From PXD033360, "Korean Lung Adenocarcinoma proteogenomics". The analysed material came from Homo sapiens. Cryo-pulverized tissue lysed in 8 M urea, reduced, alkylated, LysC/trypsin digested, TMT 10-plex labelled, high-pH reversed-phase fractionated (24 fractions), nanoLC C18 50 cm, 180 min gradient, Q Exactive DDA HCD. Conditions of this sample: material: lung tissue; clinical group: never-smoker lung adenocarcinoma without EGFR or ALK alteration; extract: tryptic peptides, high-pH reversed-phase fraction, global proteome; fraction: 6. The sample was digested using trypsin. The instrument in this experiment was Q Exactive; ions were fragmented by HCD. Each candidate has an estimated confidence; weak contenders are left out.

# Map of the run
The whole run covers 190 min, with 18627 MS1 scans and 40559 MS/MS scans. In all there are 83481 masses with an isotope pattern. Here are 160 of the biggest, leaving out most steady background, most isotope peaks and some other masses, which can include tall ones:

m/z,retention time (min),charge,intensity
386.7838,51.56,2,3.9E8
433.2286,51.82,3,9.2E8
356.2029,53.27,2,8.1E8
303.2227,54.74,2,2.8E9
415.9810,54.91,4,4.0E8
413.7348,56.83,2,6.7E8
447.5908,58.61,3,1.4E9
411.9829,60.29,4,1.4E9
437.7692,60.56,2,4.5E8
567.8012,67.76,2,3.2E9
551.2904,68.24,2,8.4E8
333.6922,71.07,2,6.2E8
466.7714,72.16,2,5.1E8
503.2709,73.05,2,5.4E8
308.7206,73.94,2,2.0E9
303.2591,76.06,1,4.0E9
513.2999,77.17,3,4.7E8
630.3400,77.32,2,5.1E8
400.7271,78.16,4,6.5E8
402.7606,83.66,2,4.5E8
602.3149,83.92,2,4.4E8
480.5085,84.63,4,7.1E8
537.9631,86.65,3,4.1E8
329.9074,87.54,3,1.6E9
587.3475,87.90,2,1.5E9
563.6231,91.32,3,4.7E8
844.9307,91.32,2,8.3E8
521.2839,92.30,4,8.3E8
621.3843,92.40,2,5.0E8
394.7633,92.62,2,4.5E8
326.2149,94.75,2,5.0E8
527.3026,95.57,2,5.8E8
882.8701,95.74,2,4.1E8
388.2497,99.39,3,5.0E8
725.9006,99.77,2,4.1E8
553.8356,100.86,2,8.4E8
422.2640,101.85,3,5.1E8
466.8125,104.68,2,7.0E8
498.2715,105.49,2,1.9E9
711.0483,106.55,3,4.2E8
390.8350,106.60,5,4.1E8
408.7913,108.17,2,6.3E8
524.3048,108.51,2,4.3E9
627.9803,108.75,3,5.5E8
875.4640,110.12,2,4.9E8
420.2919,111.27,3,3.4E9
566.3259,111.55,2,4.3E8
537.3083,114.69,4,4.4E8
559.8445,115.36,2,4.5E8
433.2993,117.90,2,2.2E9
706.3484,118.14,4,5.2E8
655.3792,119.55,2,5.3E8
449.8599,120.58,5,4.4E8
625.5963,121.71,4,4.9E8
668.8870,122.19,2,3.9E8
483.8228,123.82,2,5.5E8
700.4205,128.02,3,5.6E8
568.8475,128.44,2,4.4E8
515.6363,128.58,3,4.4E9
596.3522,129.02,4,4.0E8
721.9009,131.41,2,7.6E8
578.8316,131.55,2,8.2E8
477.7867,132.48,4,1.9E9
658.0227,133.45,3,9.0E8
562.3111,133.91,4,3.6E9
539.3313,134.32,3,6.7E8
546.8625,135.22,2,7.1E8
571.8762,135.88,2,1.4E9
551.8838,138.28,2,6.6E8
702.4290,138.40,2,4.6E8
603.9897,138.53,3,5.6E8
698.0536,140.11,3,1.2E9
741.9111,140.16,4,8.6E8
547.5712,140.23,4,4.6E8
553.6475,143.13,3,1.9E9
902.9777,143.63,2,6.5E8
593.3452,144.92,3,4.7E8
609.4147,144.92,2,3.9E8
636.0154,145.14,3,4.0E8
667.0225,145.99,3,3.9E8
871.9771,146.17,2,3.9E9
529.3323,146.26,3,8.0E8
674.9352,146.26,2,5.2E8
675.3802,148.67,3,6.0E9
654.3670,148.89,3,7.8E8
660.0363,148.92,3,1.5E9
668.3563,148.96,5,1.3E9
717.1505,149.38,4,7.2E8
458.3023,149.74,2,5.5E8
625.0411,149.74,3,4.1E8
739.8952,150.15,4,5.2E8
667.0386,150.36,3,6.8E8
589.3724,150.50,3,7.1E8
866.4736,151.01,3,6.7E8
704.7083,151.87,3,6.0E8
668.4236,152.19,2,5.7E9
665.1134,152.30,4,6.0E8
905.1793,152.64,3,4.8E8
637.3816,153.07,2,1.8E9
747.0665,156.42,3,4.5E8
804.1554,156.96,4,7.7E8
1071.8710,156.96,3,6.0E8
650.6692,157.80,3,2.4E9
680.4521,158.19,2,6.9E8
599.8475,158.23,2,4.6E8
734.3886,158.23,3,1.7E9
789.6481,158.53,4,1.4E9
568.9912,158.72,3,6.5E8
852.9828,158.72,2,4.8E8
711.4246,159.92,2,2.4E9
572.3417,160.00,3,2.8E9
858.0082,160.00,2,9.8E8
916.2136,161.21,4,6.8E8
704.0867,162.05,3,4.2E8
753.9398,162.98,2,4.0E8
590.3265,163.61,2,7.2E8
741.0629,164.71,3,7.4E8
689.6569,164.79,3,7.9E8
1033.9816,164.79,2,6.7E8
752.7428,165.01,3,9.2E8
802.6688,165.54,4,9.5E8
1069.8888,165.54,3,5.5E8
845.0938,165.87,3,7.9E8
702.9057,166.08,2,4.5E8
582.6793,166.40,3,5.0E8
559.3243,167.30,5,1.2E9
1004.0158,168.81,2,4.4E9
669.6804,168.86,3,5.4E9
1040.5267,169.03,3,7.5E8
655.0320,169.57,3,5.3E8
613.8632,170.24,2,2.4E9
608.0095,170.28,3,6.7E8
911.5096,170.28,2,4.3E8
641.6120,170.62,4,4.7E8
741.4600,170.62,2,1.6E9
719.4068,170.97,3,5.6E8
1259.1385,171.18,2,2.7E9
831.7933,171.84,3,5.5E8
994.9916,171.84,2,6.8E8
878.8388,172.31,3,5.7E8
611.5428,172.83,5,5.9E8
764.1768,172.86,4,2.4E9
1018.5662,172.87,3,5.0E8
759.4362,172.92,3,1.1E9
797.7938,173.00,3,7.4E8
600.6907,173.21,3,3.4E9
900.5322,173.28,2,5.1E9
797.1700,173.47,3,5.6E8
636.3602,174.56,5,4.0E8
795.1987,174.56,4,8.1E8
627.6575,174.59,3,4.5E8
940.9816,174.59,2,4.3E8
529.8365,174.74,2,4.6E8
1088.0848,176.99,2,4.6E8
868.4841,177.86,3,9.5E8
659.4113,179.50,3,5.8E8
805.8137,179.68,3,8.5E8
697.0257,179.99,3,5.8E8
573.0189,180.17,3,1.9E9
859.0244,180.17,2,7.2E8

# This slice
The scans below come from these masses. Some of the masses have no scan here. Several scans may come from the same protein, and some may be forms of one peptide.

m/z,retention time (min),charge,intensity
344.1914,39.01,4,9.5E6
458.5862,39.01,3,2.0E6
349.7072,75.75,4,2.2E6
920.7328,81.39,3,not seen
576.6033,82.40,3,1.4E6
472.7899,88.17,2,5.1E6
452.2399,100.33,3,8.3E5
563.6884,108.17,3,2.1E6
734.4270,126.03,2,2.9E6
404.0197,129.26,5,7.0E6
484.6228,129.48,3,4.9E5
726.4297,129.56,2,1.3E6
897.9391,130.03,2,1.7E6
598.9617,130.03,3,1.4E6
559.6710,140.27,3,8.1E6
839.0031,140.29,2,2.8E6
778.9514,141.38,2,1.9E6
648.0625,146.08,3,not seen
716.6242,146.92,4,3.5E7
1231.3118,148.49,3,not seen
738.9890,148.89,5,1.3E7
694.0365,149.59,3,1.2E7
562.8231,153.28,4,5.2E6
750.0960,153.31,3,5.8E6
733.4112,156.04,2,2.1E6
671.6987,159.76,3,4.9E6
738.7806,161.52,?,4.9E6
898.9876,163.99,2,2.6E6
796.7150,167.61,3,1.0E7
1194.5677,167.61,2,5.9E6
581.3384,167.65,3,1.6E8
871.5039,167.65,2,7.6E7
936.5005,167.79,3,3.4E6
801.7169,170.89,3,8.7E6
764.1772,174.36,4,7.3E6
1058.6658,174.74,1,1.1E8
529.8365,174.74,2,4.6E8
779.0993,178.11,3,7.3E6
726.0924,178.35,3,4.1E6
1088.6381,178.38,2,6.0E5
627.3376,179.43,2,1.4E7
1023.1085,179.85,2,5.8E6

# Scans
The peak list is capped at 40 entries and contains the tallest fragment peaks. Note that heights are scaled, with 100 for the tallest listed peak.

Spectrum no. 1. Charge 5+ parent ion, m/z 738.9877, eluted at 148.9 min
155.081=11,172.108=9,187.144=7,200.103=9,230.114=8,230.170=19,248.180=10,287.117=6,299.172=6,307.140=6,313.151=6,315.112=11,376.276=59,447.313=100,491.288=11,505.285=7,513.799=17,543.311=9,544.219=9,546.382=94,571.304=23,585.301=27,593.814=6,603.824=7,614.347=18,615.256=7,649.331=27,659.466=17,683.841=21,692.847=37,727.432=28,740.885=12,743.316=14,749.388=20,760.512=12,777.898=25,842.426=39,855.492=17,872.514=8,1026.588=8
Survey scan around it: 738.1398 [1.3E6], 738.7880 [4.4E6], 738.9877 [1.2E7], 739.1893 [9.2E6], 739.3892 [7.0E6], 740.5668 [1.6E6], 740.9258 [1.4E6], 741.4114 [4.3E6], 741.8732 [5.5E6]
Top candidate: [TMT6plex]-ANQAIQM[Oxidation]AC[Carbamidomethyl]QSLGEPGC[Carbamidomethyl]TQAQVLSAATIVAK[TMT6plex]
ID confidence: probable, 90%
Peaks accounted for:
155.08	PG internal
172.11	QA-CO internal
200.10	QA internal
230.11	TQ internal
230.17	whole tag
299.17	AQV internal
315.11	PGC[Carbamidomethyl] internal
376.28	y1
447.31	y2
543.31	b3
544.22	PGC[Carbamidomethyl]TQ internal
546.38	y3
614.35	b4
615.26	PGC[Carbamidomethyl]TQA internal
659.47	y4
727.43	b5
760.51	y5
855.49	b6

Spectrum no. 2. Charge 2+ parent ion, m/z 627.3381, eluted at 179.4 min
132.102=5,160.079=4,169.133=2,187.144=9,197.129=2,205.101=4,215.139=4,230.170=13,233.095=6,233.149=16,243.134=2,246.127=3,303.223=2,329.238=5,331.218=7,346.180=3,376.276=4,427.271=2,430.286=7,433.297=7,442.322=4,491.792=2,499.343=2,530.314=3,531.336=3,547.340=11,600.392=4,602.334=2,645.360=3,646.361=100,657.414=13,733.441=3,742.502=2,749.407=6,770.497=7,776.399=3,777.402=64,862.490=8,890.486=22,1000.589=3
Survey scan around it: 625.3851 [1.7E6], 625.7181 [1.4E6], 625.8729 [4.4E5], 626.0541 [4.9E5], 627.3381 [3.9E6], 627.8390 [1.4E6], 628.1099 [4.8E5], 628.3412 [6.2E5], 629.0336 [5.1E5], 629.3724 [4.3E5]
Top candidate: [TMT6plex]-TVTDMLMTI
ID confidence: secure, 99%
Peaks accounted for:
132.10	y1
205.10	MT-CO internal
215.14	y2-H2O
230.17	whole tag
233.10	MT internal
233.15	y2
303.22	a1
331.22	b1
346.18	y3-H2O
430.29	b2
531.34	b3
646.36	b4
749.41	a5
777.40	b5
862.49	a6
890.49	b6

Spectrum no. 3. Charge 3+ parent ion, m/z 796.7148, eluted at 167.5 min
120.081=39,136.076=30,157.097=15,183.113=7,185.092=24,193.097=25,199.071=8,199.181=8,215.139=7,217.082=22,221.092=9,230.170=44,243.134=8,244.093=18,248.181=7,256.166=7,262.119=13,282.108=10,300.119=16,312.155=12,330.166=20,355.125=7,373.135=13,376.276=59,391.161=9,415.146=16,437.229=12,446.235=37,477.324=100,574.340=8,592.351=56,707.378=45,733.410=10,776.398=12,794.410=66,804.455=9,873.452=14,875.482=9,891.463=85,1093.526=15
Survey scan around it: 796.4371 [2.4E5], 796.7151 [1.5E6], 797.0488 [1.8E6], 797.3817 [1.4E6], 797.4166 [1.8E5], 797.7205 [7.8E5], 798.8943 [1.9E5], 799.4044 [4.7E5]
Top candidate: GYFNEELSEILSDPSDDTK[TMT6plex]
ID confidence: probable, 90%
Peaks accounted for:
120.08	imm(F)
136.08	imm(Y)
157.10	PS-CO internal
185.09	PS internal
193.10	a2
199.07	SE-H2O internal
215.14	EL-CO internal
217.08	SE internal
221.09	b2
230.17	whole tag
243.13	EL internal
244.09	NE internal
262.12	FN internal
282.11	SDP-H2O internal
300.12	SDP internal
312.16	ELS-H2O internal
330.17	ELS internal
355.13	NEE-H2O internal
373.14	NEE internal
376.28	y1
391.16	FNE internal
415.15	DPSD internal
437.23	y6-H2O²⁺
446.24	y6²⁺
477.32	y2
574.34	y3-H2O
592.35	y3
707.38	y4
776.40	y5-H2O
794.41	y5
873.45	y6-H2O
891.46	y6
1093.53	y8

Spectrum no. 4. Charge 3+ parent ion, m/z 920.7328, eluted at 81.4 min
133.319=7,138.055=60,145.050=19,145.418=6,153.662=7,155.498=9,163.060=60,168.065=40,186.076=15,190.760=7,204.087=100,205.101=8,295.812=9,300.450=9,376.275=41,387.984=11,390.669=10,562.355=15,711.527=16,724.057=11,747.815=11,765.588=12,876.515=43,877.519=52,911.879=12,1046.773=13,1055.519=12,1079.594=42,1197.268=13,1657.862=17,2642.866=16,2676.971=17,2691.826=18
Top candidate: no peptide assigned

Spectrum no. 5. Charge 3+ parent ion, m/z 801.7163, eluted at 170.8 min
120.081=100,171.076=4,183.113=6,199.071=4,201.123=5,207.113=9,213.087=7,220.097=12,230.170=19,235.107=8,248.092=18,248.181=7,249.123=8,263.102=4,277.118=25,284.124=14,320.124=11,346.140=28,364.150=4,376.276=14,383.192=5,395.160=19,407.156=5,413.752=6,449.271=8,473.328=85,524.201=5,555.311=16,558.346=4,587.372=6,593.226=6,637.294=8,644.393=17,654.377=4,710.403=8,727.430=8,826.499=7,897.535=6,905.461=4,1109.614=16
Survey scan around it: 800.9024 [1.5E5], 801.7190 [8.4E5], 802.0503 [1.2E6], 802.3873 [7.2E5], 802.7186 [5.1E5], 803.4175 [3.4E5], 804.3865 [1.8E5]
Top candidate: not identified

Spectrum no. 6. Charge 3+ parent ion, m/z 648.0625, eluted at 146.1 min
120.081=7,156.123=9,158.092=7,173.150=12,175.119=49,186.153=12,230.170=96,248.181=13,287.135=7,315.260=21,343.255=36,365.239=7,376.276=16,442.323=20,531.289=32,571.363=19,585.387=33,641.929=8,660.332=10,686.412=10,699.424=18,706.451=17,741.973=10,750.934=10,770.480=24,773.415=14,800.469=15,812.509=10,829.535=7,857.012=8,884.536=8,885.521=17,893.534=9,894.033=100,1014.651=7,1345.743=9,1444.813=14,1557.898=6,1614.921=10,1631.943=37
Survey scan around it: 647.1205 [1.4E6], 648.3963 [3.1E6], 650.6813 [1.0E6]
Top candidate: [TMT6plex]-LVEQLK[TMT6plex]LEAGVER
ID confidence: secure, 99%
Peaks accounted for:
158.09	y1-NH3
175.12	y1
230.17	whole tag
287.14	y2-NH3
315.26	a1
343.26	b1
442.32	b2
531.29	y5
571.36	b3
585.39	b6²⁺
641.93	b7²⁺
660.33	y6
686.41	y10²⁺
699.42	b4
706.45	b8²⁺
741.97	b9²⁺
750.93	y11²⁺
770.48	b10²⁺
773.42	y7
800.47	y12²⁺
812.51	b5
884.54	b12²⁺

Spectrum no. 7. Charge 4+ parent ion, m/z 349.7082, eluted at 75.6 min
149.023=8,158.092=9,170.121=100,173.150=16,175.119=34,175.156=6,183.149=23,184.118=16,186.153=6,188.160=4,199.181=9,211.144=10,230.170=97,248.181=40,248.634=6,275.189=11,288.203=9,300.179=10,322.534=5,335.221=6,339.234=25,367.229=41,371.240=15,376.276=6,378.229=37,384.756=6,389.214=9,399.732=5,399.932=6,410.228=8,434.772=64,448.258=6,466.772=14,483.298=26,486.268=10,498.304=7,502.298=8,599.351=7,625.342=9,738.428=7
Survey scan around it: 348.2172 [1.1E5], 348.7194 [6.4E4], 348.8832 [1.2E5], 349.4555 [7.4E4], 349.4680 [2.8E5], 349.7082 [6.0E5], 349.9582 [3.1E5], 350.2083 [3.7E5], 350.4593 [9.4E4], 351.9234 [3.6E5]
Top candidate: [TMT6plex]-HPLIRDM[Oxidation]LR
ID confidence: secure, 98%
Peaks accounted for:
158.09	y1-NH3
175.12	y1
184.12	b1²⁺
230.17	whole tag
288.20	y2
339.23	a1
367.23	b1
371.24	y3-CH4SO
378.23	y6-CH4SO²⁺
410.23	y6²⁺
434.77	y7-CH4SO²⁺
466.77	y7²⁺
486.27	y4-CH4SO
498.30	LIRD internal

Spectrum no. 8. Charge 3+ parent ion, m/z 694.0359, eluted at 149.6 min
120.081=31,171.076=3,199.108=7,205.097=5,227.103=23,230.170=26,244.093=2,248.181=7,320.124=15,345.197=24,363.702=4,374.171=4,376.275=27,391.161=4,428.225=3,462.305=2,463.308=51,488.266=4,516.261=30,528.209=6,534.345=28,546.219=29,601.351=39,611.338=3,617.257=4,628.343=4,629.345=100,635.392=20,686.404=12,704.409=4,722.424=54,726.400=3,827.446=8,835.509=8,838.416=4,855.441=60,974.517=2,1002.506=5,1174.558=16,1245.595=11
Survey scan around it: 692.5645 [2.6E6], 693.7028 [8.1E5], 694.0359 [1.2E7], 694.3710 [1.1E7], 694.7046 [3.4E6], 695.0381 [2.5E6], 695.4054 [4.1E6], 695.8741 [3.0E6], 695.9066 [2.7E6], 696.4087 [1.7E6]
Top candidate: [TMT6plex]-N[Deamidated]GNLPEFGDAISTASK[TMT6plex]
ID confidence: secure, 98%
Peaks accounted for:
120.08	imm(F)
199.11	PE-CO internal
205.10	FG internal
227.10	PE internal
230.17	whole tag
244.09	GDA internal
320.12	FGD internal
345.20	b1
374.17	PEF internal
376.28	y1
391.16	FGDA internal
463.31	y2
488.27	a3
516.26	b3
534.35	y3
546.22	PEFGD internal
601.35	a4
611.34	b4-H2O
617.26	PEFGDA internal
629.35	b4
635.39	y4
704.41	y5-H2O
722.42	y5
726.40	b5
827.45	a6
835.51	y6
838.42	b6-NH3
855.44	b6
974.52	a7
1002.51	b7
1174.56	b9
1245.60	b10

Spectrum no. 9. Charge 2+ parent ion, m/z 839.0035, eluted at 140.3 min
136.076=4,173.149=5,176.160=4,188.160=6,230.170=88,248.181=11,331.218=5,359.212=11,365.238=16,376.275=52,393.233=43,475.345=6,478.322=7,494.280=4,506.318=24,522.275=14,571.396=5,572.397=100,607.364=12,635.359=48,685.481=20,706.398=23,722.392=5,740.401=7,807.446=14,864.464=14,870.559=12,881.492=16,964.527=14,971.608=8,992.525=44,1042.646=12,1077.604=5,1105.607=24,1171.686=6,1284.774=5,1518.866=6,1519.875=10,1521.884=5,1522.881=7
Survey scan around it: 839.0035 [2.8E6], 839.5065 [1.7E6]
Top candidate: [TMT6plex]-YLEATGQLPVK[TMT6plex]
ID confidence: secure, 99%
Peaks accounted for:
136.08	imm(Y)
230.17	whole tag
365.24	a1
376.28	y1
393.23	b1
475.35	y2
478.32	a2
506.32	b2
572.40	y3
607.36	a3
635.36	b3
685.48	y4
706.40	b4
807.45	b5
864.46	b6
870.56	y6
964.53	a7
971.61	y7
992.53	b7
1042.65	y8
1105.61	b8
1171.69	y9
1284.77	y10

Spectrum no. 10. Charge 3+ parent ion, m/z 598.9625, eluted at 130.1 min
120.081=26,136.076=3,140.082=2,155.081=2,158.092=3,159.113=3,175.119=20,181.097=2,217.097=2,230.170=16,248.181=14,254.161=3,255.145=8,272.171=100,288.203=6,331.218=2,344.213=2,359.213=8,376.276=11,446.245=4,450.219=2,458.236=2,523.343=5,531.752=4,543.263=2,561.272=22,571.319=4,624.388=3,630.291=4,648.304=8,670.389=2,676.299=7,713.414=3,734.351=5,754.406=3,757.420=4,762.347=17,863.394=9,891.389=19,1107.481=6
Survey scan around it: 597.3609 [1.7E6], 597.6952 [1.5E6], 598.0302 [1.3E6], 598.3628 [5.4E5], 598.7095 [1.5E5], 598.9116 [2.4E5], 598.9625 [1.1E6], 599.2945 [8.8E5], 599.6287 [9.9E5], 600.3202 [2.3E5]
Top candidate: [TMT6plex]-ESDSNEFSVIADPR
ID confidence: secure, 99%
Peaks accounted for:
120.08	imm(F)
158.09	y1-NH3
175.12	y1
230.17	whole tag
254.16	y2-H2O
255.15	y2-NH3
272.17	y2
331.22	a1
359.21	b1
446.25	b2
458.24	y4
543.26	b3-H2O
561.27	b3
571.32	y5
630.29	b4-H2O
648.30	b4
670.39	y6
734.35	a5
757.42	y7
762.35	b5
863.39	a6
891.39	b6
1107.48	b8-H2O

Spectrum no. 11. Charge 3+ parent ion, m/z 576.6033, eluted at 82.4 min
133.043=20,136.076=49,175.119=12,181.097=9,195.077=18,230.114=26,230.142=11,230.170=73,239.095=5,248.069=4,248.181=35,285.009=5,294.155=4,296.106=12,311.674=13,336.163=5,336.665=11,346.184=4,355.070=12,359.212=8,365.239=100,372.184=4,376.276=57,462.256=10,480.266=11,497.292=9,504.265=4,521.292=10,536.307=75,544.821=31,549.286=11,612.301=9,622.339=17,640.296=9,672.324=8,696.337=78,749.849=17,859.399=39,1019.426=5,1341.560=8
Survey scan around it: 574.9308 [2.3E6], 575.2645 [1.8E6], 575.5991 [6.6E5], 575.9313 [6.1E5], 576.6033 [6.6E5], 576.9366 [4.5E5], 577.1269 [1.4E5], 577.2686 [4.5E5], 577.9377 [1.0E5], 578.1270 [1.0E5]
Top candidate: [TMT6plex]-TQYSC[Carbamidomethyl]YC[Carbamidomethyl]C[Carbamidomethyl]K[TMT6plex]
ID confidence: secure, 99%
Peaks accounted for:
133.04	imm(C(cam))
136.08	imm(Y)
230.17	whole tag
376.28	y1
536.31	y2
622.34	b3
696.34	y3
859.40	y4
1019.43	y5

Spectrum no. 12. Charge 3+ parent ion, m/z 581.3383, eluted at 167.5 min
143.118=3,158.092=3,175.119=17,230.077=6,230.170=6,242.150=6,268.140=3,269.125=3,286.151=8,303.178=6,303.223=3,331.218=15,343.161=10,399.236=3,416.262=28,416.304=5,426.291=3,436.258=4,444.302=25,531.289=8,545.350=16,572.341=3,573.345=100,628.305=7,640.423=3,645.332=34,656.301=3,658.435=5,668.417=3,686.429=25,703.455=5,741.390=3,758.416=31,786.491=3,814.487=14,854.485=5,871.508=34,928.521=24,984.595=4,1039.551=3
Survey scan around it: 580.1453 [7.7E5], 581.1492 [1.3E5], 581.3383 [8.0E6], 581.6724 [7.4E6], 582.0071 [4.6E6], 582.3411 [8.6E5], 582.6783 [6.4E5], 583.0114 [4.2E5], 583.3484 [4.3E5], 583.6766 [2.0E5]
Top candidate: [TMT6plex]-TLELQGLINDLQR
ID confidence: secure, 99%
Peaks accounted for:
158.09	y1-NH3
175.12	y1
230.08	ND internal
230.17	whole tag
242.15	LQ internal
286.15	y2-NH3
303.18	y2
303.22	a1
331.22	b1
343.16	IND internal
399.24	y3-NH3
416.26	y3
416.30	a2
426.29	b2-H2O
436.26	y7²⁺
444.30	b2
531.29	y4
545.35	a3
573.35	b3
628.31	y5-NH3
645.33	y5
658.44	a4
668.42	b4-H2O
686.43	b4
741.39	y6-NH3
758.42	y6
786.49	a5
814.49	b5
854.49	b6-NH3
871.51	b6
928.52	y8
984.60	b7
1039.55	y9-NH3

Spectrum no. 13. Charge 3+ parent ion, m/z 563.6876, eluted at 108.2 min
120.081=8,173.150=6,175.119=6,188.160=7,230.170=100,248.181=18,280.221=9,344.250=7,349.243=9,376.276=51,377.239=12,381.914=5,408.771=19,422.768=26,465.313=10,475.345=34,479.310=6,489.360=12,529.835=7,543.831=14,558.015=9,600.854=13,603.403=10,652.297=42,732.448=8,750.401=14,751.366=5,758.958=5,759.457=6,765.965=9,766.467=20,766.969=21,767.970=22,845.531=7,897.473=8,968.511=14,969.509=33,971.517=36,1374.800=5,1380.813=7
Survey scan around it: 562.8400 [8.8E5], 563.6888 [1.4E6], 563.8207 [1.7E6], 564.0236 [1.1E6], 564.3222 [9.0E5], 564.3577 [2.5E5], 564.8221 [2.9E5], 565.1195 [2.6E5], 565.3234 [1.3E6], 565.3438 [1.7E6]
Top candidate: [TMT6plex]-K[TMT6plex]QEIENLK[TMT6plex]
ID confidence: uncertain, 60%
Close rivals: [TMT6plex]-K[TMT6plex]QELENLK[TMT6plex] (outside chance, 35%)
Peaks accounted for, assuming the first:
230.17	whole tag
349.24	b2-H2O²⁺
376.28	y1
422.77	b3²⁺
479.31	b4²⁺
489.36	y2
543.83	b5²⁺
558.02	p-NH3³⁺
600.85	b6²⁺
603.40	y3
732.45	y4
845.53	y5

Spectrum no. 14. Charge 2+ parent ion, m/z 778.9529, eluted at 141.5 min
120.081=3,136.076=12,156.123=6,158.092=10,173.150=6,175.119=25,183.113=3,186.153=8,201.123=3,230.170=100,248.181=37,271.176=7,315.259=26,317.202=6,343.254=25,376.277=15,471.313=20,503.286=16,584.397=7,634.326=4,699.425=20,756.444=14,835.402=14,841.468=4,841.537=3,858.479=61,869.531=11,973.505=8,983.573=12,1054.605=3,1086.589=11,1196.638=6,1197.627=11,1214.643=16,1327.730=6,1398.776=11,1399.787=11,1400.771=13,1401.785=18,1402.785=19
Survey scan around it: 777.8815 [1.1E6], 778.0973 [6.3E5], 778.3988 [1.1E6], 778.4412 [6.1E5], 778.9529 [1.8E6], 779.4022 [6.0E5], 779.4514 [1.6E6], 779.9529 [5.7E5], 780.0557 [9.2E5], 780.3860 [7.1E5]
Top candidate: [TMT6plex]-IQLDGLNASQIR
ID confidence: secure, 99%
Peaks accounted for:
158.09	y1-NH3
175.12	y1
230.17	whole tag
271.18	y2-NH3
315.26	a1
343.25	b1
471.31	b2
584.40	b3
699.43	b4
756.44	b5
841.54	a6
858.48	y8
869.53	b6
973.51	y9
983.57	b7
1054.61	b8
1086.59	y10
1196.64	y11-H2O
1197.63	y11-NH3
1214.64	y11

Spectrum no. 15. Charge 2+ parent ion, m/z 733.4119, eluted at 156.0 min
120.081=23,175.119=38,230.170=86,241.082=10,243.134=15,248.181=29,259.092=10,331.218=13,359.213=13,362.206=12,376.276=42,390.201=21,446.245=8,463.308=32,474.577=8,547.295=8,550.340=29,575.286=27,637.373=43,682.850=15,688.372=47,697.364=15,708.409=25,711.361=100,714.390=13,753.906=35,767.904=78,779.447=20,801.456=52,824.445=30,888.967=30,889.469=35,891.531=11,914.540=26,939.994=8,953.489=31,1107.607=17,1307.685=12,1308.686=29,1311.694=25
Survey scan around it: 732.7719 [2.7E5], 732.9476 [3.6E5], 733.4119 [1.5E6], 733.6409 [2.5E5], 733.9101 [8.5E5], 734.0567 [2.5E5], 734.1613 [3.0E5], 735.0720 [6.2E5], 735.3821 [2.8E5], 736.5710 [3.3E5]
Top candidate: [TMT6plex]-ESELLLFTER
ID confidence: secure, 99%
Peaks accounted for:
120.08	imm(F)
175.12	y1
230.17	whole tag
331.22	a1
359.21	b1
362.21	LFT internal
446.25	b2
547.30	a3
575.29	b3
688.37	b4
801.46	b5
891.53	y7
914.54	b6
1107.61	y9

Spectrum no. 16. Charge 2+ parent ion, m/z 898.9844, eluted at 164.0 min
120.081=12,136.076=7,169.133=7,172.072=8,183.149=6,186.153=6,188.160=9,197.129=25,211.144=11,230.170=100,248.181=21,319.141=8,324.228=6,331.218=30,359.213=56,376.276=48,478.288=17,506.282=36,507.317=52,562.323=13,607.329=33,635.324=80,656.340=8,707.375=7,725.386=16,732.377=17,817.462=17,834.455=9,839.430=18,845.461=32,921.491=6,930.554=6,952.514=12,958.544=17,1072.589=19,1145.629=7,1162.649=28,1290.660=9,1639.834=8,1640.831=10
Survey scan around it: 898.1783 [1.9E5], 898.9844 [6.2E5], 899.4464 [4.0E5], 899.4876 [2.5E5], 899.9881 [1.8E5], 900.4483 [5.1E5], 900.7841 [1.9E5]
Top candidate: [TMT6plex]-EFEPLLNW[Dioxidation]MK[TMT6plex]
ID confidence: probable, 90%
Peaks accounted for:
120.08	imm(F)
183.15	PL-CO internal
211.14	PL internal
230.17	whole tag
324.23	PLL internal
331.22	a1
359.21	b1
376.28	y1
478.29	a2
506.28	b2
507.32	y2
607.33	a3
635.32	b3
656.34	PLLNW[Dioxidation] internal
707.38	y3-H2O
725.39	y3
732.38	b4
817.46	a5
839.43	y4
845.46	b5
930.55	a6
952.51	y5
958.54	b6
1072.59	b7
1145.63	y7-NH3
1162.65	y7
1290.66	b8

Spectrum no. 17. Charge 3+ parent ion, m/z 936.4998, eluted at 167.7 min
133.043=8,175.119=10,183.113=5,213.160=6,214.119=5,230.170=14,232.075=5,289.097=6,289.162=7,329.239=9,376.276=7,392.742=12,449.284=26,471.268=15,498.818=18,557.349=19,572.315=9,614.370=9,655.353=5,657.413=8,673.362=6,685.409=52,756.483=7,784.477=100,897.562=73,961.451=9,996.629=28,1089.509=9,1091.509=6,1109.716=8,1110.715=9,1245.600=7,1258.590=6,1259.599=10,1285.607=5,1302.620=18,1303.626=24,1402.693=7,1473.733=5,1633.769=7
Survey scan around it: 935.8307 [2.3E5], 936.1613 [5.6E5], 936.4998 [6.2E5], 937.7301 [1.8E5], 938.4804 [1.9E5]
Top candidate: [TMT6plex]-VLDGAVLVLC[Carbamidomethyl]AVGGVQC[Carbamidomethyl]QTM[Oxidation]TVNR as its M+2 isotope
ID confidence: probable, 90%
Peaks accounted for:
133.04	imm(C(cam))
175.12	y1
213.16	VL internal
214.12	VN internal
230.17	whole tag
232.08	C[Carbamidomethyl]A internal
289.10	QC[Carbamidomethyl] internal
289.16	y2
329.24	b1
471.27	y4-H2O
557.35	b3
572.32	y5-CH4SO
614.37	b4
657.41	a5
673.36	y6-CH4SO
685.41	b5
756.48	a6
784.48	b6
897.56	b7
961.45	y8-CH4SO
996.63	b8
1089.51	y9-CH4SO
1109.72	b9
1110.72	b9 isotope
1245.60	y11-CH4SO
1302.62	y12-CH4SO
1303.63	y12-CH4SO isotope

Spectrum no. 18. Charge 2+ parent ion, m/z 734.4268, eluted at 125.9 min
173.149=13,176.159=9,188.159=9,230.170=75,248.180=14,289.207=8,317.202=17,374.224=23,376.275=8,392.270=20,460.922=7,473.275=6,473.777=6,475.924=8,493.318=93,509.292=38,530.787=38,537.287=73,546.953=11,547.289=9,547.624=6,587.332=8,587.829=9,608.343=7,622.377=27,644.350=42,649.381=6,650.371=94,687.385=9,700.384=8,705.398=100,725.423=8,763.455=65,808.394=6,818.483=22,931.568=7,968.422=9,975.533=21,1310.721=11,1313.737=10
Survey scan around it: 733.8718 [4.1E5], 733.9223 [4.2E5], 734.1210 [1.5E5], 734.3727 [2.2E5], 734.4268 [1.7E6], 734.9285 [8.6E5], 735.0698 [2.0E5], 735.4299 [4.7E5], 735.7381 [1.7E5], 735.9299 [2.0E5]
Top candidate: unknown

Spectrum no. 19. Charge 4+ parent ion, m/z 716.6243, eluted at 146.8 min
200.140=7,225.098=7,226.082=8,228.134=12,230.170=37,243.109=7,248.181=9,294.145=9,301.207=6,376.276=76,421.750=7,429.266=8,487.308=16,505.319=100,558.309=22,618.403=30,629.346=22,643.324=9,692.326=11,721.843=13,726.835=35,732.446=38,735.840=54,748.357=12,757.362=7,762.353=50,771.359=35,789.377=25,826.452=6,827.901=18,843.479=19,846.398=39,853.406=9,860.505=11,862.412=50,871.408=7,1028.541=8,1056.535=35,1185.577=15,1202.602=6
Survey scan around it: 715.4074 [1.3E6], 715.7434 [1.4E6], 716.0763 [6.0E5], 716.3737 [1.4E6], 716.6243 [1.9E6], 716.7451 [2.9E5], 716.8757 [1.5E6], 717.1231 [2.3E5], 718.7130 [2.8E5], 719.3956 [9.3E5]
Top candidate: [TMT6plex]-AQEAC[Carbamidomethyl]GPLEM[Oxidation]DSALSVVQNLEK[TMT6plex]
ID confidence: probable, 90%
Peaks accounted for:
200.14	VQ-CO internal
228.13	VQ internal
230.17	whole tag
243.11	QN internal
301.21	b1
376.28	y1
421.75	y5-H2O²⁺
429.27	b2
487.31	y2-H2O
505.32	y2
558.31	b3
618.40	y3
629.35	b4
732.45	y4
771.36	b5-H2O
789.38	b5
843.48	y5-NH3
846.40	b6
860.51	y5
1028.54	a8
1056.54	b8
1185.58	b9

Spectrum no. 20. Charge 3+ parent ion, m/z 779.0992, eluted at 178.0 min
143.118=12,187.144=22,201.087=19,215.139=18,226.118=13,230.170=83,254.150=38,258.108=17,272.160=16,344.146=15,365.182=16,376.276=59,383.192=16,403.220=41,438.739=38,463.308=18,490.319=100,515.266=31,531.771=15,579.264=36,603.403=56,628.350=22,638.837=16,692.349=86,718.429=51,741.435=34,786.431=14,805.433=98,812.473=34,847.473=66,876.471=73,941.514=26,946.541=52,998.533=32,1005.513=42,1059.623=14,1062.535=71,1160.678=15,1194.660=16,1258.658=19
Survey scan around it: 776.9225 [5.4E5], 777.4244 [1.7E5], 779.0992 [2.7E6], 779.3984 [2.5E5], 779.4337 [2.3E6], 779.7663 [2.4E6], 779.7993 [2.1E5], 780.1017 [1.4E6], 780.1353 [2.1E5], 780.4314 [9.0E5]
Top candidate: [TMT6plex]-M[Oxidation]SDILAEGITIVEDINK[TMT6plex]
ID confidence: secure, 99%
Peaks accounted for:
187.14	IT-CO internal
201.09	AE internal
215.14	IT internal
230.17	whole tag
254.15	GIT-H2O internal
258.11	AEG internal
272.16	GIT internal
344.15	VED internal
376.28	y1
490.32	y2
515.27	b3-CH4SO
579.26	b3
603.40	y3
628.35	b4-CH4SO
692.35	b4
718.43	y4
741.44	b5-CH4SO
805.43	b5
812.47	b6-CH4SO
847.47	y5
876.47	b6
941.51	b7-CH4SO
946.54	y6
998.53	b8-CH4SO
1005.51	b7
1059.62	y7
1062.54	b8
1160.68	y8
1258.66	b10-H2O

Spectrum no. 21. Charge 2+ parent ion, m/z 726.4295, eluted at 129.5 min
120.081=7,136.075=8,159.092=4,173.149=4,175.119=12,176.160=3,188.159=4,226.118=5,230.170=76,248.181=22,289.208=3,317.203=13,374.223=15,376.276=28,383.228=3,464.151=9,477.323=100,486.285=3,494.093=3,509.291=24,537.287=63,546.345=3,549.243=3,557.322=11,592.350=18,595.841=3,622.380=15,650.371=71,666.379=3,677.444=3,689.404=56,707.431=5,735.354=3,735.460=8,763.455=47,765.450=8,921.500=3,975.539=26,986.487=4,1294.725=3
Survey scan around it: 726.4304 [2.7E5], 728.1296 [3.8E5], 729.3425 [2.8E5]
Top candidate: [TMT6plex]-SGYLLPDTK[TMT6plex]
ID confidence: secure, 99%
Peaks accounted for:
136.08	imm(Y)
230.17	whole tag
289.21	a1
317.20	b1
374.22	b2
376.28	y1
477.32	y2
509.29	a3
537.29	b3
592.35	y3
622.38	a4
650.37	b4
689.40	y4
735.46	a5
763.46	b5
975.54	b7

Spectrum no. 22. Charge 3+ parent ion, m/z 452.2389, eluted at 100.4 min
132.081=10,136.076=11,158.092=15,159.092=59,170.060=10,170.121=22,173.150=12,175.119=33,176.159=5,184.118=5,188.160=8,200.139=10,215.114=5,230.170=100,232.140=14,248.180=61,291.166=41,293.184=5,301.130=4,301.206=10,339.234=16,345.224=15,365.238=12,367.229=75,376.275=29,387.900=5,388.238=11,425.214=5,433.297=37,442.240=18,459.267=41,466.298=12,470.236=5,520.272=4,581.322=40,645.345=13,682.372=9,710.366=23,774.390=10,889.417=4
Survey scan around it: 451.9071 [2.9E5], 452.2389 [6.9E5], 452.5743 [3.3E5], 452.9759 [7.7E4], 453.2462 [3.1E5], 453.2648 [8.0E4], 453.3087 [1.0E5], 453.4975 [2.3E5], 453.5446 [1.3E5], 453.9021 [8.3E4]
Top candidate: [TMT6plex]-HVDEWNIGR
ID confidence: secure, 99%
Peaks accounted for:
158.09	y1-NH3
159.09	imm(W)
175.12	y1
184.12	b1²⁺
215.11	y2-NH3
230.17	whole tag
232.14	y2
291.17	b3²⁺
301.13	WN internal
339.23	a1
345.22	y3
367.23	b1
442.24	y4-NH3
459.27	y4
466.30	b2
581.32	b3
645.35	y5
682.37	a4
710.37	b4
774.39	y6
889.42	y7

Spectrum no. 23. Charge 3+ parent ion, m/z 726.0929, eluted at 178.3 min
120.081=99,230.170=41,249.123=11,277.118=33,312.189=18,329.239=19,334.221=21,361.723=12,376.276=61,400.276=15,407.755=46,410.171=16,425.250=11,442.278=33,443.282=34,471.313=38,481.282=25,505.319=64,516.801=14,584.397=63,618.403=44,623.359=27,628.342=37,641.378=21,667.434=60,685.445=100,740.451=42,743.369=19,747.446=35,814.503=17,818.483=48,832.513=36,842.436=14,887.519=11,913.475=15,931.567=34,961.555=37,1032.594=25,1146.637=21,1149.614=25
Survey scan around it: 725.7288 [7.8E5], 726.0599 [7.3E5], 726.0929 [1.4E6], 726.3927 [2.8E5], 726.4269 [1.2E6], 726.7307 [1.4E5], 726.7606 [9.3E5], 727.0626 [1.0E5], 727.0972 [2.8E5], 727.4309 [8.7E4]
Top candidate: [TMT6plex]-VAALTFEANVLAELEK[TMT6plex]
ID confidence: secure, 99%
Peaks accounted for:
120.08	imm(F)
230.17	whole tag
249.12	TF internal
277.12	FE internal
329.24	b1
376.28	y1
400.28	b2
471.31	b3
505.32	y2
584.40	b4
618.40	y3
667.43	b5-H2O
685.45	b5
747.45	y4
814.50	b6-H2O
818.48	y5
832.51	b6
931.57	y6
961.56	b7
1032.59	b8
1146.64	b9
Likely co-fragmented peptide: [TMT6plex]-VNPTVFFDIAVDGEPLGR/3 at m/z 725.73, with y4 442.28, b2 443.28, y6 628.34, b4 641.38, b5 740.45, y7 743.37, y8 842.44, b6 887.52, y9 913.48, b8 1149.61

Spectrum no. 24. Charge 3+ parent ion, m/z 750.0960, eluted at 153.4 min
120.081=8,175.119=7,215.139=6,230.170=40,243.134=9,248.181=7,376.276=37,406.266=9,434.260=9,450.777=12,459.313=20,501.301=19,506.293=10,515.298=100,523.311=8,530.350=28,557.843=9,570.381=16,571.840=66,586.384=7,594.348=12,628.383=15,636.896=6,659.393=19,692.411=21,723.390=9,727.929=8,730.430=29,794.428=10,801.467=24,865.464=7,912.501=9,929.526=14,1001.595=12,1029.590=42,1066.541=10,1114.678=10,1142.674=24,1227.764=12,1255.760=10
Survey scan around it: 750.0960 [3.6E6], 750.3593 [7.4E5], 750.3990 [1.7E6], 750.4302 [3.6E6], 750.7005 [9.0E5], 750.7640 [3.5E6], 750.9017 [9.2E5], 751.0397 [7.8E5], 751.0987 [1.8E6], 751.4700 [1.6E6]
Top candidate: [TMT6plex]-RVAGSVTELIQAAEAM[Oxidation]K[TMT6plex]
ID confidence: secure, 99%
Peaks accounted for:
215.14	EL-CO internal
230.17	whole tag
243.13	EL internal
376.28	y1
450.78	b7²⁺
459.31	y2-CH4SO
515.30	b8²⁺
523.31	y2
530.35	y3-CH4SO
571.84	b9²⁺
594.35	y3
628.38	b10²⁺
659.39	y4-CH4SO
692.41	b11²⁺
723.39	y4
727.93	b12²⁺
730.43	y5-CH4SO
794.43	y5
801.47	y6-CH4SO
865.46	y6
929.53	y7-CH4SO
1001.60	a8
1029.59	b8
1114.68	a9
1142.67	b9
1227.76	a10
1255.76	b10

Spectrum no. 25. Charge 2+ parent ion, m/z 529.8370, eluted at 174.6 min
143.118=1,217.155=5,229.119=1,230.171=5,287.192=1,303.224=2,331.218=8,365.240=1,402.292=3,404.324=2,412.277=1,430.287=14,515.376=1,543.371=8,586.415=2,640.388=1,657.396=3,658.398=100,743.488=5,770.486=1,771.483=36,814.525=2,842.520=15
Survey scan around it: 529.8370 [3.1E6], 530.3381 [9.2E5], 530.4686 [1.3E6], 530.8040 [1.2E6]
Top candidate: [TMT6plex]-TVLDLAVV
ID confidence: secure, 99%
Peaks accounted for:
217.16	y2
229.12	LD internal
230.17	whole tag
303.22	a1
331.22	b1
402.29	a2
412.28	b2-H2O
430.29	b2
515.38	a3
543.37	b3
640.39	b4-H2O
658.40	b4
743.49	a5
771.48	b5
814.53	a6
842.52	b6

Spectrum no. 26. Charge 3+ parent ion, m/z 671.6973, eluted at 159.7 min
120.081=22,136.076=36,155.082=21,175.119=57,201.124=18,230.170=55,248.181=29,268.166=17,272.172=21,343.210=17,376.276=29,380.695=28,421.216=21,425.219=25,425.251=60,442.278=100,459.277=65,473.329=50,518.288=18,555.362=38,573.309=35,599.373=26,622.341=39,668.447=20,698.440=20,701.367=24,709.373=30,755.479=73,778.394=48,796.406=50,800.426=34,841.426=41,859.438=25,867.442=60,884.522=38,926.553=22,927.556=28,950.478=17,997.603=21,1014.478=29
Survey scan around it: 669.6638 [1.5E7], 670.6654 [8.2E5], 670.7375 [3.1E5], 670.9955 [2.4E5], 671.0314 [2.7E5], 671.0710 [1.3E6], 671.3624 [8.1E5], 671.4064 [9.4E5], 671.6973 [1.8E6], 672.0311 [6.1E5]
Top candidate: [TMT6plex]-DLDQASLAAVSQ[Deamidated]QLAPR
ID confidence: uncertain, 50%
Close rivals: [TMT6plex]-DLDQASLAAVSQQ[Deamidated]LAPR (uncertain, 45%)
Peaks accounted for, assuming the first:
175.12	y1
230.17	whole tag
272.17	y2
343.21	y3
573.31	b3
701.37	b4
800.43	y7
841.43	b6-H2O
859.44	b6

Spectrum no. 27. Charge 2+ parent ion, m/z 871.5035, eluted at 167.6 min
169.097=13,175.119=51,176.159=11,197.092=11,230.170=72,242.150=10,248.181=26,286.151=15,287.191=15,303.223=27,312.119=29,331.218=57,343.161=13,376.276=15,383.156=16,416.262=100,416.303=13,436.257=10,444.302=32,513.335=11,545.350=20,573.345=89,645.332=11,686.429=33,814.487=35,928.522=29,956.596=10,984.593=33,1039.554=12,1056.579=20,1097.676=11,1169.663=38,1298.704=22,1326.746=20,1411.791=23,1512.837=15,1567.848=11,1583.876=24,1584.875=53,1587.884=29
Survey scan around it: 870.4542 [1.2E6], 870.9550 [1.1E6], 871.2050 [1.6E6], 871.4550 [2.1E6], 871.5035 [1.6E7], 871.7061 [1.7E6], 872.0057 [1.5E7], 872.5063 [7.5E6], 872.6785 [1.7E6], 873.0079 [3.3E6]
The same neutral mass as scan 12, at another charge and at about the same time. The peaks in common include scan 12's b4, b5, b7, y1, y3, y5, y7²⁺ and y8.
Top candidate: [TMT6plex]-TLELQGLINDLQR
ID confidence: secure, 99%
Peaks accounted for:
175.12	y1
230.17	whole tag
242.15	LQ internal
286.15	y2-NH3
303.22	a1
331.22	b1
343.16	IND internal
416.26	y3
416.30	a2
436.26	y7²⁺
444.30	b2
545.35	a3
573.35	b3
645.33	y5
686.43	b4
814.49	b5
928.52	y8
956.60	a7
984.59	b7
1039.55	y9-NH3
1056.58	y9
1097.68	b8
1169.66	y10
1298.70	y11
1326.75	b10
1411.79	y12

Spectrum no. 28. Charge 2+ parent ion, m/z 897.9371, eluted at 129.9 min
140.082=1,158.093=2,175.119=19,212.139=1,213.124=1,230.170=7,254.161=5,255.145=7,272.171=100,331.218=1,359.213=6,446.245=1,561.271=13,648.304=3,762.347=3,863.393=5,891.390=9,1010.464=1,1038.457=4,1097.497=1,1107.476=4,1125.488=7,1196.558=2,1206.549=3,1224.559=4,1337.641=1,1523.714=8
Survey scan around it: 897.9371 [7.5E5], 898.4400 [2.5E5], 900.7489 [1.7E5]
The same neutral mass as scan 10, at another charge and at about the same time. Shared peaks include scan 10's b1, b2, b3, b4, b5, b6, y1 and y2.
Top candidate: [TMT6plex]-ESDSNEFSVIADPR
ID confidence: secure, 99%
Peaks accounted for:
158.09	y1-NH3
175.12	y1
230.17	whole tag
254.16	y2-H2O
255.15	y2-NH3
272.17	y2
331.22	a1
359.21	b1
446.25	b2
561.27	b3
648.30	b4
762.35	b5
863.39	a6
891.39	b6
1010.46	a7
1038.46	b7
1097.50	a8
1107.48	b8-H2O
1125.49	b8
1196.56	a9
1206.55	b9-H2O
1224.56	b9
1337.64	b10
1523.71	b12

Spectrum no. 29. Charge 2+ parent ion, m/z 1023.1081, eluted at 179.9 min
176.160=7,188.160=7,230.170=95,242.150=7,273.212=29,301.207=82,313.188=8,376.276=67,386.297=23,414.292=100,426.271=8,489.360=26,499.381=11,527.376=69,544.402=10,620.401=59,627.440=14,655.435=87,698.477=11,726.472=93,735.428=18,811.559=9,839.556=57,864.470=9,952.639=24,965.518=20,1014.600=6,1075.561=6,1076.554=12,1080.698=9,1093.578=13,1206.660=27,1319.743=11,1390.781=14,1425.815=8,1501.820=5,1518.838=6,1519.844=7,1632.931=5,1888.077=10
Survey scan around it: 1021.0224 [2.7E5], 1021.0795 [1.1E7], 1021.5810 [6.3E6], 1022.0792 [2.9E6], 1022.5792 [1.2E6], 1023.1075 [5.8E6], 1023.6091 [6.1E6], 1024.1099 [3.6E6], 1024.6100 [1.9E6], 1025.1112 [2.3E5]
Top candidate: [TMT6plex]-ALLQAILQTEDMLK[TMT6plex]
ID confidence: secure, 99%
Peaks accounted for:
230.17	whole tag
242.15	LQ internal
273.21	a1
301.21	b1
313.19	LQA internal
376.28	y1
386.30	a2
414.29	b2
426.27	LLQA internal
489.36	y2
499.38	a3
527.38	b3
620.40	y3
627.44	a4
655.44	b4
698.48	a5
726.47	b5
735.43	y4
811.56	a6
839.56	b6
864.47	y5
952.64	b7
965.52	y6
1014.60	p-NH3²⁺
1075.56	y7-H2O
1076.55	y7-NH3
1080.70	b8
1093.58	y7
1206.66	y8
1319.74	y9
1390.78	y10
1425.82	b11
1501.82	y11-NH3
1518.84	y11
1519.84	y11 isotope

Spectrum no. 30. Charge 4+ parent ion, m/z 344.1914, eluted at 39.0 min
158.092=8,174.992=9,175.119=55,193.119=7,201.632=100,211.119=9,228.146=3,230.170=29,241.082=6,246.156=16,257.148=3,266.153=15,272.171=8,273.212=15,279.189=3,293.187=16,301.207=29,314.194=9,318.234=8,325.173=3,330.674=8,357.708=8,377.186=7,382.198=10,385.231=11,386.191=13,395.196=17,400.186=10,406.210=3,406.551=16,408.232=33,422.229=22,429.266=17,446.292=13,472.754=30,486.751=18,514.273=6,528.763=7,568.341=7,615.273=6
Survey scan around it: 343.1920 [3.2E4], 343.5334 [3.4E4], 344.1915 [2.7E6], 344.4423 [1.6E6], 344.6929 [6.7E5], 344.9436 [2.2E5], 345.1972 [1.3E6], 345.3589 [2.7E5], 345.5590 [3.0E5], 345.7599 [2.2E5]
Top candidate: [TMT6plex]-AQREEEARR
ID confidence: probable, 95%
Peaks accounted for:
158.09	y1-NH3
175.12	y1
193.12	y3-NH3²⁺
201.63	y3²⁺
228.15	AR internal
230.17	whole tag
257.15	y4-H2O²⁺
266.15	y4²⁺
273.21	a1
293.19	b3²⁺
301.21	b1
314.19	y2-NH3
330.67	y5²⁺
357.71	b4²⁺
385.23	y3-NH3
386.19	y6-H2O²⁺
395.20	y6²⁺
422.23	b5²⁺
429.27	b2
486.75	b6²⁺
514.27	y4-NH3
528.76	y8-NH3²⁺
568.34	b3-NH3

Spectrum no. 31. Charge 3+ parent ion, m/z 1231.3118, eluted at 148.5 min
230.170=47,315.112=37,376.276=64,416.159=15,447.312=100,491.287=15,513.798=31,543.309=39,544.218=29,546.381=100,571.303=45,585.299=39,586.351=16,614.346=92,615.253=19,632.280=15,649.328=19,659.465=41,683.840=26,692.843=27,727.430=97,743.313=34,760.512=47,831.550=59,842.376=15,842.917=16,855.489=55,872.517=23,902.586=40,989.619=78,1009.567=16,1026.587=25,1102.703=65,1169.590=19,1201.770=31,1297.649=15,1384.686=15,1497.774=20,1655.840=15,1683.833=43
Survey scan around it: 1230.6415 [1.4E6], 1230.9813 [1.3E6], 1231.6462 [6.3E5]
Top candidate: [TMT6plex]-ANQAIQM[Oxidation]AC[Carbamidomethyl]QSLGEPGC[Carbamidomethyl]TQAQVLSAATIVAK[TMT6plex] as its M+1 isotope
ID confidence: uncertain, 50%
Close rivals: [TMT6plex]-ANQAIQMAC[Carbamidomethyl]QSLGEP[Oxidation]GC[Carbamidomethyl]TQAQVLSAATIVAK[TMT6plex] as its M+1 isotope (outside chance, 35%)
Peaks accounted for, assuming the first:
230.17	whole tag
315.11	PGC[Carbamidomethyl] internal
376.28	y1
416.16	PGC[Carbamidomethyl]T internal
447.31	y2
543.31	b3
544.22	PGC[Carbamidomethyl]TQ internal
546.38	y3
586.35	a4
614.35	b4
615.25	PGC[Carbamidomethyl]TQA internal
659.47	y4
727.43	b5
760.51	y5
831.55	y6
855.49	b6
902.59	y7
989.62	y8
1009.57	b8-CH4SO
1102.70	y9
1169.59	b9-CH4SO
1201.77	y10
1297.65	b10-CH4SO
1384.69	b11-CH4SO
1497.77	b12-CH4SO
1683.83	b14-CH4SO

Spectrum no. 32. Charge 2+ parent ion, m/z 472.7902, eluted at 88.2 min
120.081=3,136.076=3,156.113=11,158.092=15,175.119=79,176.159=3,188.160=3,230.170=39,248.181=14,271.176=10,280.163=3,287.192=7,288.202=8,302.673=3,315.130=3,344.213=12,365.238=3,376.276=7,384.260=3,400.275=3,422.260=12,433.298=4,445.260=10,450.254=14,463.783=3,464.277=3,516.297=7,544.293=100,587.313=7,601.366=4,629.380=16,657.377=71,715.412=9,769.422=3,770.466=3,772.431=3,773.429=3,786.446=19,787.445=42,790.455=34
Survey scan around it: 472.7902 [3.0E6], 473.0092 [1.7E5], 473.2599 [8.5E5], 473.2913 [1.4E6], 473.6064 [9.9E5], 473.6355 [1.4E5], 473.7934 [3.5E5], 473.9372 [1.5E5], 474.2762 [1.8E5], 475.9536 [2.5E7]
Top candidate: [TMT6plex]-GGEALLR
ID confidence: probable, 90%
Peaks accounted for:
158.09	y1-NH3
175.12	y1
230.17	whole tag
271.18	y2-NH3
287.19	b1
288.20	y2
344.21	b2
384.26	y3-NH3
445.26	a3
463.78	p-H2O²⁺
464.28	p-NH3²⁺
516.30	a4
544.29	b4
601.37	y5
629.38	a5
657.38	b5
770.47	b6

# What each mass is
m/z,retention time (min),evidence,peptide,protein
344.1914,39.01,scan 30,[TMT6plex]-AQREEEARR,ST13P5 (or a close relative)
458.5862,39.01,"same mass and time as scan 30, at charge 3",[TMT6plex]-AQREEEARR,ST13P5 (or a close relative)
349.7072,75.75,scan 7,[TMT6plex]-HPLIRDM[Oxidation]LR,HSP90B1 (or a close relative)
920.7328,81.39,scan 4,no label,-
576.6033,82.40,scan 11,[TMT6plex]-TQYSC[Carbamidomethyl]YC[Carbamidomethyl]C[Carbamidomethyl]K[TMT6plex],TES
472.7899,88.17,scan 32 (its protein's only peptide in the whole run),[TMT6plex]-GGEALLR,FADS6 (rests on one peptide)
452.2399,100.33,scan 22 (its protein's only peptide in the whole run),[TMT6plex]-HVDEWNIGR,KDM4A (rests on one peptide)
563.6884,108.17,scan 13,[TMT6plex]-K[TMT6plex]QEIENLK[TMT6plex] (I or L uncertain),CCDC186 (or a close relative)
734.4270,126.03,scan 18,no label,-
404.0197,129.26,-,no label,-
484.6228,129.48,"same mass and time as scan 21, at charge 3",[TMT6plex]-SGYLLPDTK[TMT6plex],HSP90B1
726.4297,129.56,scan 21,[TMT6plex]-SGYLLPDTK[TMT6plex],HSP90B1
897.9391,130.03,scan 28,[TMT6plex]-ESDSNEFSVIADPR,HSP90B1
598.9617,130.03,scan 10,[TMT6plex]-ESDSNEFSVIADPR,HSP90B1
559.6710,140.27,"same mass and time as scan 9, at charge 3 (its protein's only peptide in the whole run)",[TMT6plex]-YLEATGQLPVK[TMT6plex],GFM1 (rests on one peptide)
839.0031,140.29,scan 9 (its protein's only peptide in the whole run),[TMT6plex]-YLEATGQLPVK[TMT6plex],GFM1 (rests on one peptide)
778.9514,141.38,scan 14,[TMT6plex]-IQLDGLNASQIR,HSP90B1
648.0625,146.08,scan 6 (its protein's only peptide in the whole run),[TMT6plex]-LVEQLK[TMT6plex]LEAGVER,GNG10 (rests on one peptide)
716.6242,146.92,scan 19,[TMT6plex]-AQEAC[Carbamidomethyl]GPLEM[Oxidation]DSALSVVQNLEK[TMT6plex],TLN1
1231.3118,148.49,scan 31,[TMT6plex]-ANQAIQM[Oxidation]AC[Carbamidomethyl]QSLGEPGC[Carbamidomethyl]TQAQVLSAATIVAK[TMT6plex] as its M+1 isotope (site uncertain),TLN1
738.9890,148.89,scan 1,[TMT6plex]-ANQAIQM[Oxidation]AC[Carbamidomethyl]QSLGEPGC[Carbamidomethyl]TQAQVLSAATIVAK[TMT6plex],TLN1
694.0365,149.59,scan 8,[TMT6plex]-N[Deamidated]GNLPEFGDAISTASK[TMT6plex],TLN1
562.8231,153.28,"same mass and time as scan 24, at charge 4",[TMT6plex]-RVAGSVTELIQAAEAM[Oxidation]K[TMT6plex],TLN1
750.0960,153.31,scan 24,[TMT6plex]-RVAGSVTELIQAAEAM[Oxidation]K[TMT6plex],TLN1
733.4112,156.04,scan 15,[TMT6plex]-ESELLLFTER,CCDC186
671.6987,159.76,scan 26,[TMT6plex]-DLDQASLAAVSQ[Deamidated]QLAPR (site uncertain),TLN1
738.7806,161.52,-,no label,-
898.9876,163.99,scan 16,[TMT6plex]-EFEPLLNW[Dioxidation]MK[TMT6plex],HSP90B1
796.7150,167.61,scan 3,GYFNEELSEILSDPSDDTK[TMT6plex],DSP
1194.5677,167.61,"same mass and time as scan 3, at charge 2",GYFNEELSEILSDPSDDTK[TMT6plex],DSP
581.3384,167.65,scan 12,[TMT6plex]-TLELQGLINDLQR,DSP
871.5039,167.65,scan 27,[TMT6plex]-TLELQGLINDLQR,DSP
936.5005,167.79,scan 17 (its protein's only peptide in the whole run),[TMT6plex]-VLDGAVLVLC[Carbamidomethyl]AVGGVQC[Carbamidomethyl]QTM[Oxidation]TVNR as its M+2 isotope,GFM1 (rests on one peptide)
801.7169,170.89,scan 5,no label,-
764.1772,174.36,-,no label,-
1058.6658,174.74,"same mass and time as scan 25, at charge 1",[TMT6plex]-TVLDLAVV,HSP90B1 (or a close relative)
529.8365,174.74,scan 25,[TMT6plex]-TVLDLAVV,HSP90B1 (or a close relative)
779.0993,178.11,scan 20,[TMT6plex]-M[Oxidation]SDILAEGITIVEDINK[TMT6plex],STXBP2
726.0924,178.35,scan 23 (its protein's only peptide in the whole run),[TMT6plex]-VAALTFEANVLAELEK[TMT6plex],RAB34 (rests on one peptide)
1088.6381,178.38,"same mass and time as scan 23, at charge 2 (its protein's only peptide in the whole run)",[TMT6plex]-VAALTFEANVLAELEK[TMT6plex],RAB34 (rests on one peptide)
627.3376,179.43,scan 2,[TMT6plex]-TVTDMLMTI,TLN1
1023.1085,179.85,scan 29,[TMT6plex]-ALLQAILQTEDMLK[TMT6plex],DSP

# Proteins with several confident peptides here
- Scans 1, 2, 8, 19, 24, 26 and 31: 6 peptides of Talin-1 (TLN1, Q9Y490). These scans cover residues 107-115, 1041-1062, 1416-1431, 1470-1500, 1674-1690 and 2275-2291 of its 2541 residues.
- Scans 3, 12, 27 and 29: 3 peptides of Desmoplakin (DSP, P15924). These scans cover residues 772-785, 1763-1775 and 2395-2413 of its 2871 residues.
- Scans 7, 10, 14, 16, 21, 25 and 28: 6 peptides of Endoplasmin (HSP90B1, P14625). These scans cover residues 56-67, 224-237, 614-623, 691-699, 709-716 and 725-733 of its 803 residues. 2 of the peptides could also come from a close relative.
- Scans 9 and 17: 2 peptides of Elongation factor G, mitochondrial (GFM1, Q96RP9). These scans cover residues 137-160 and 735-745 of its 751 residues.
- Scans 13 and 15: 2 peptides of Coiled-coil domain-containing protein 186 (CCDC186, Q7Z3E2). These scans cover residues 554-561 and 585-594 of its 898 residues. 1 of the peptides could also come from a close relative.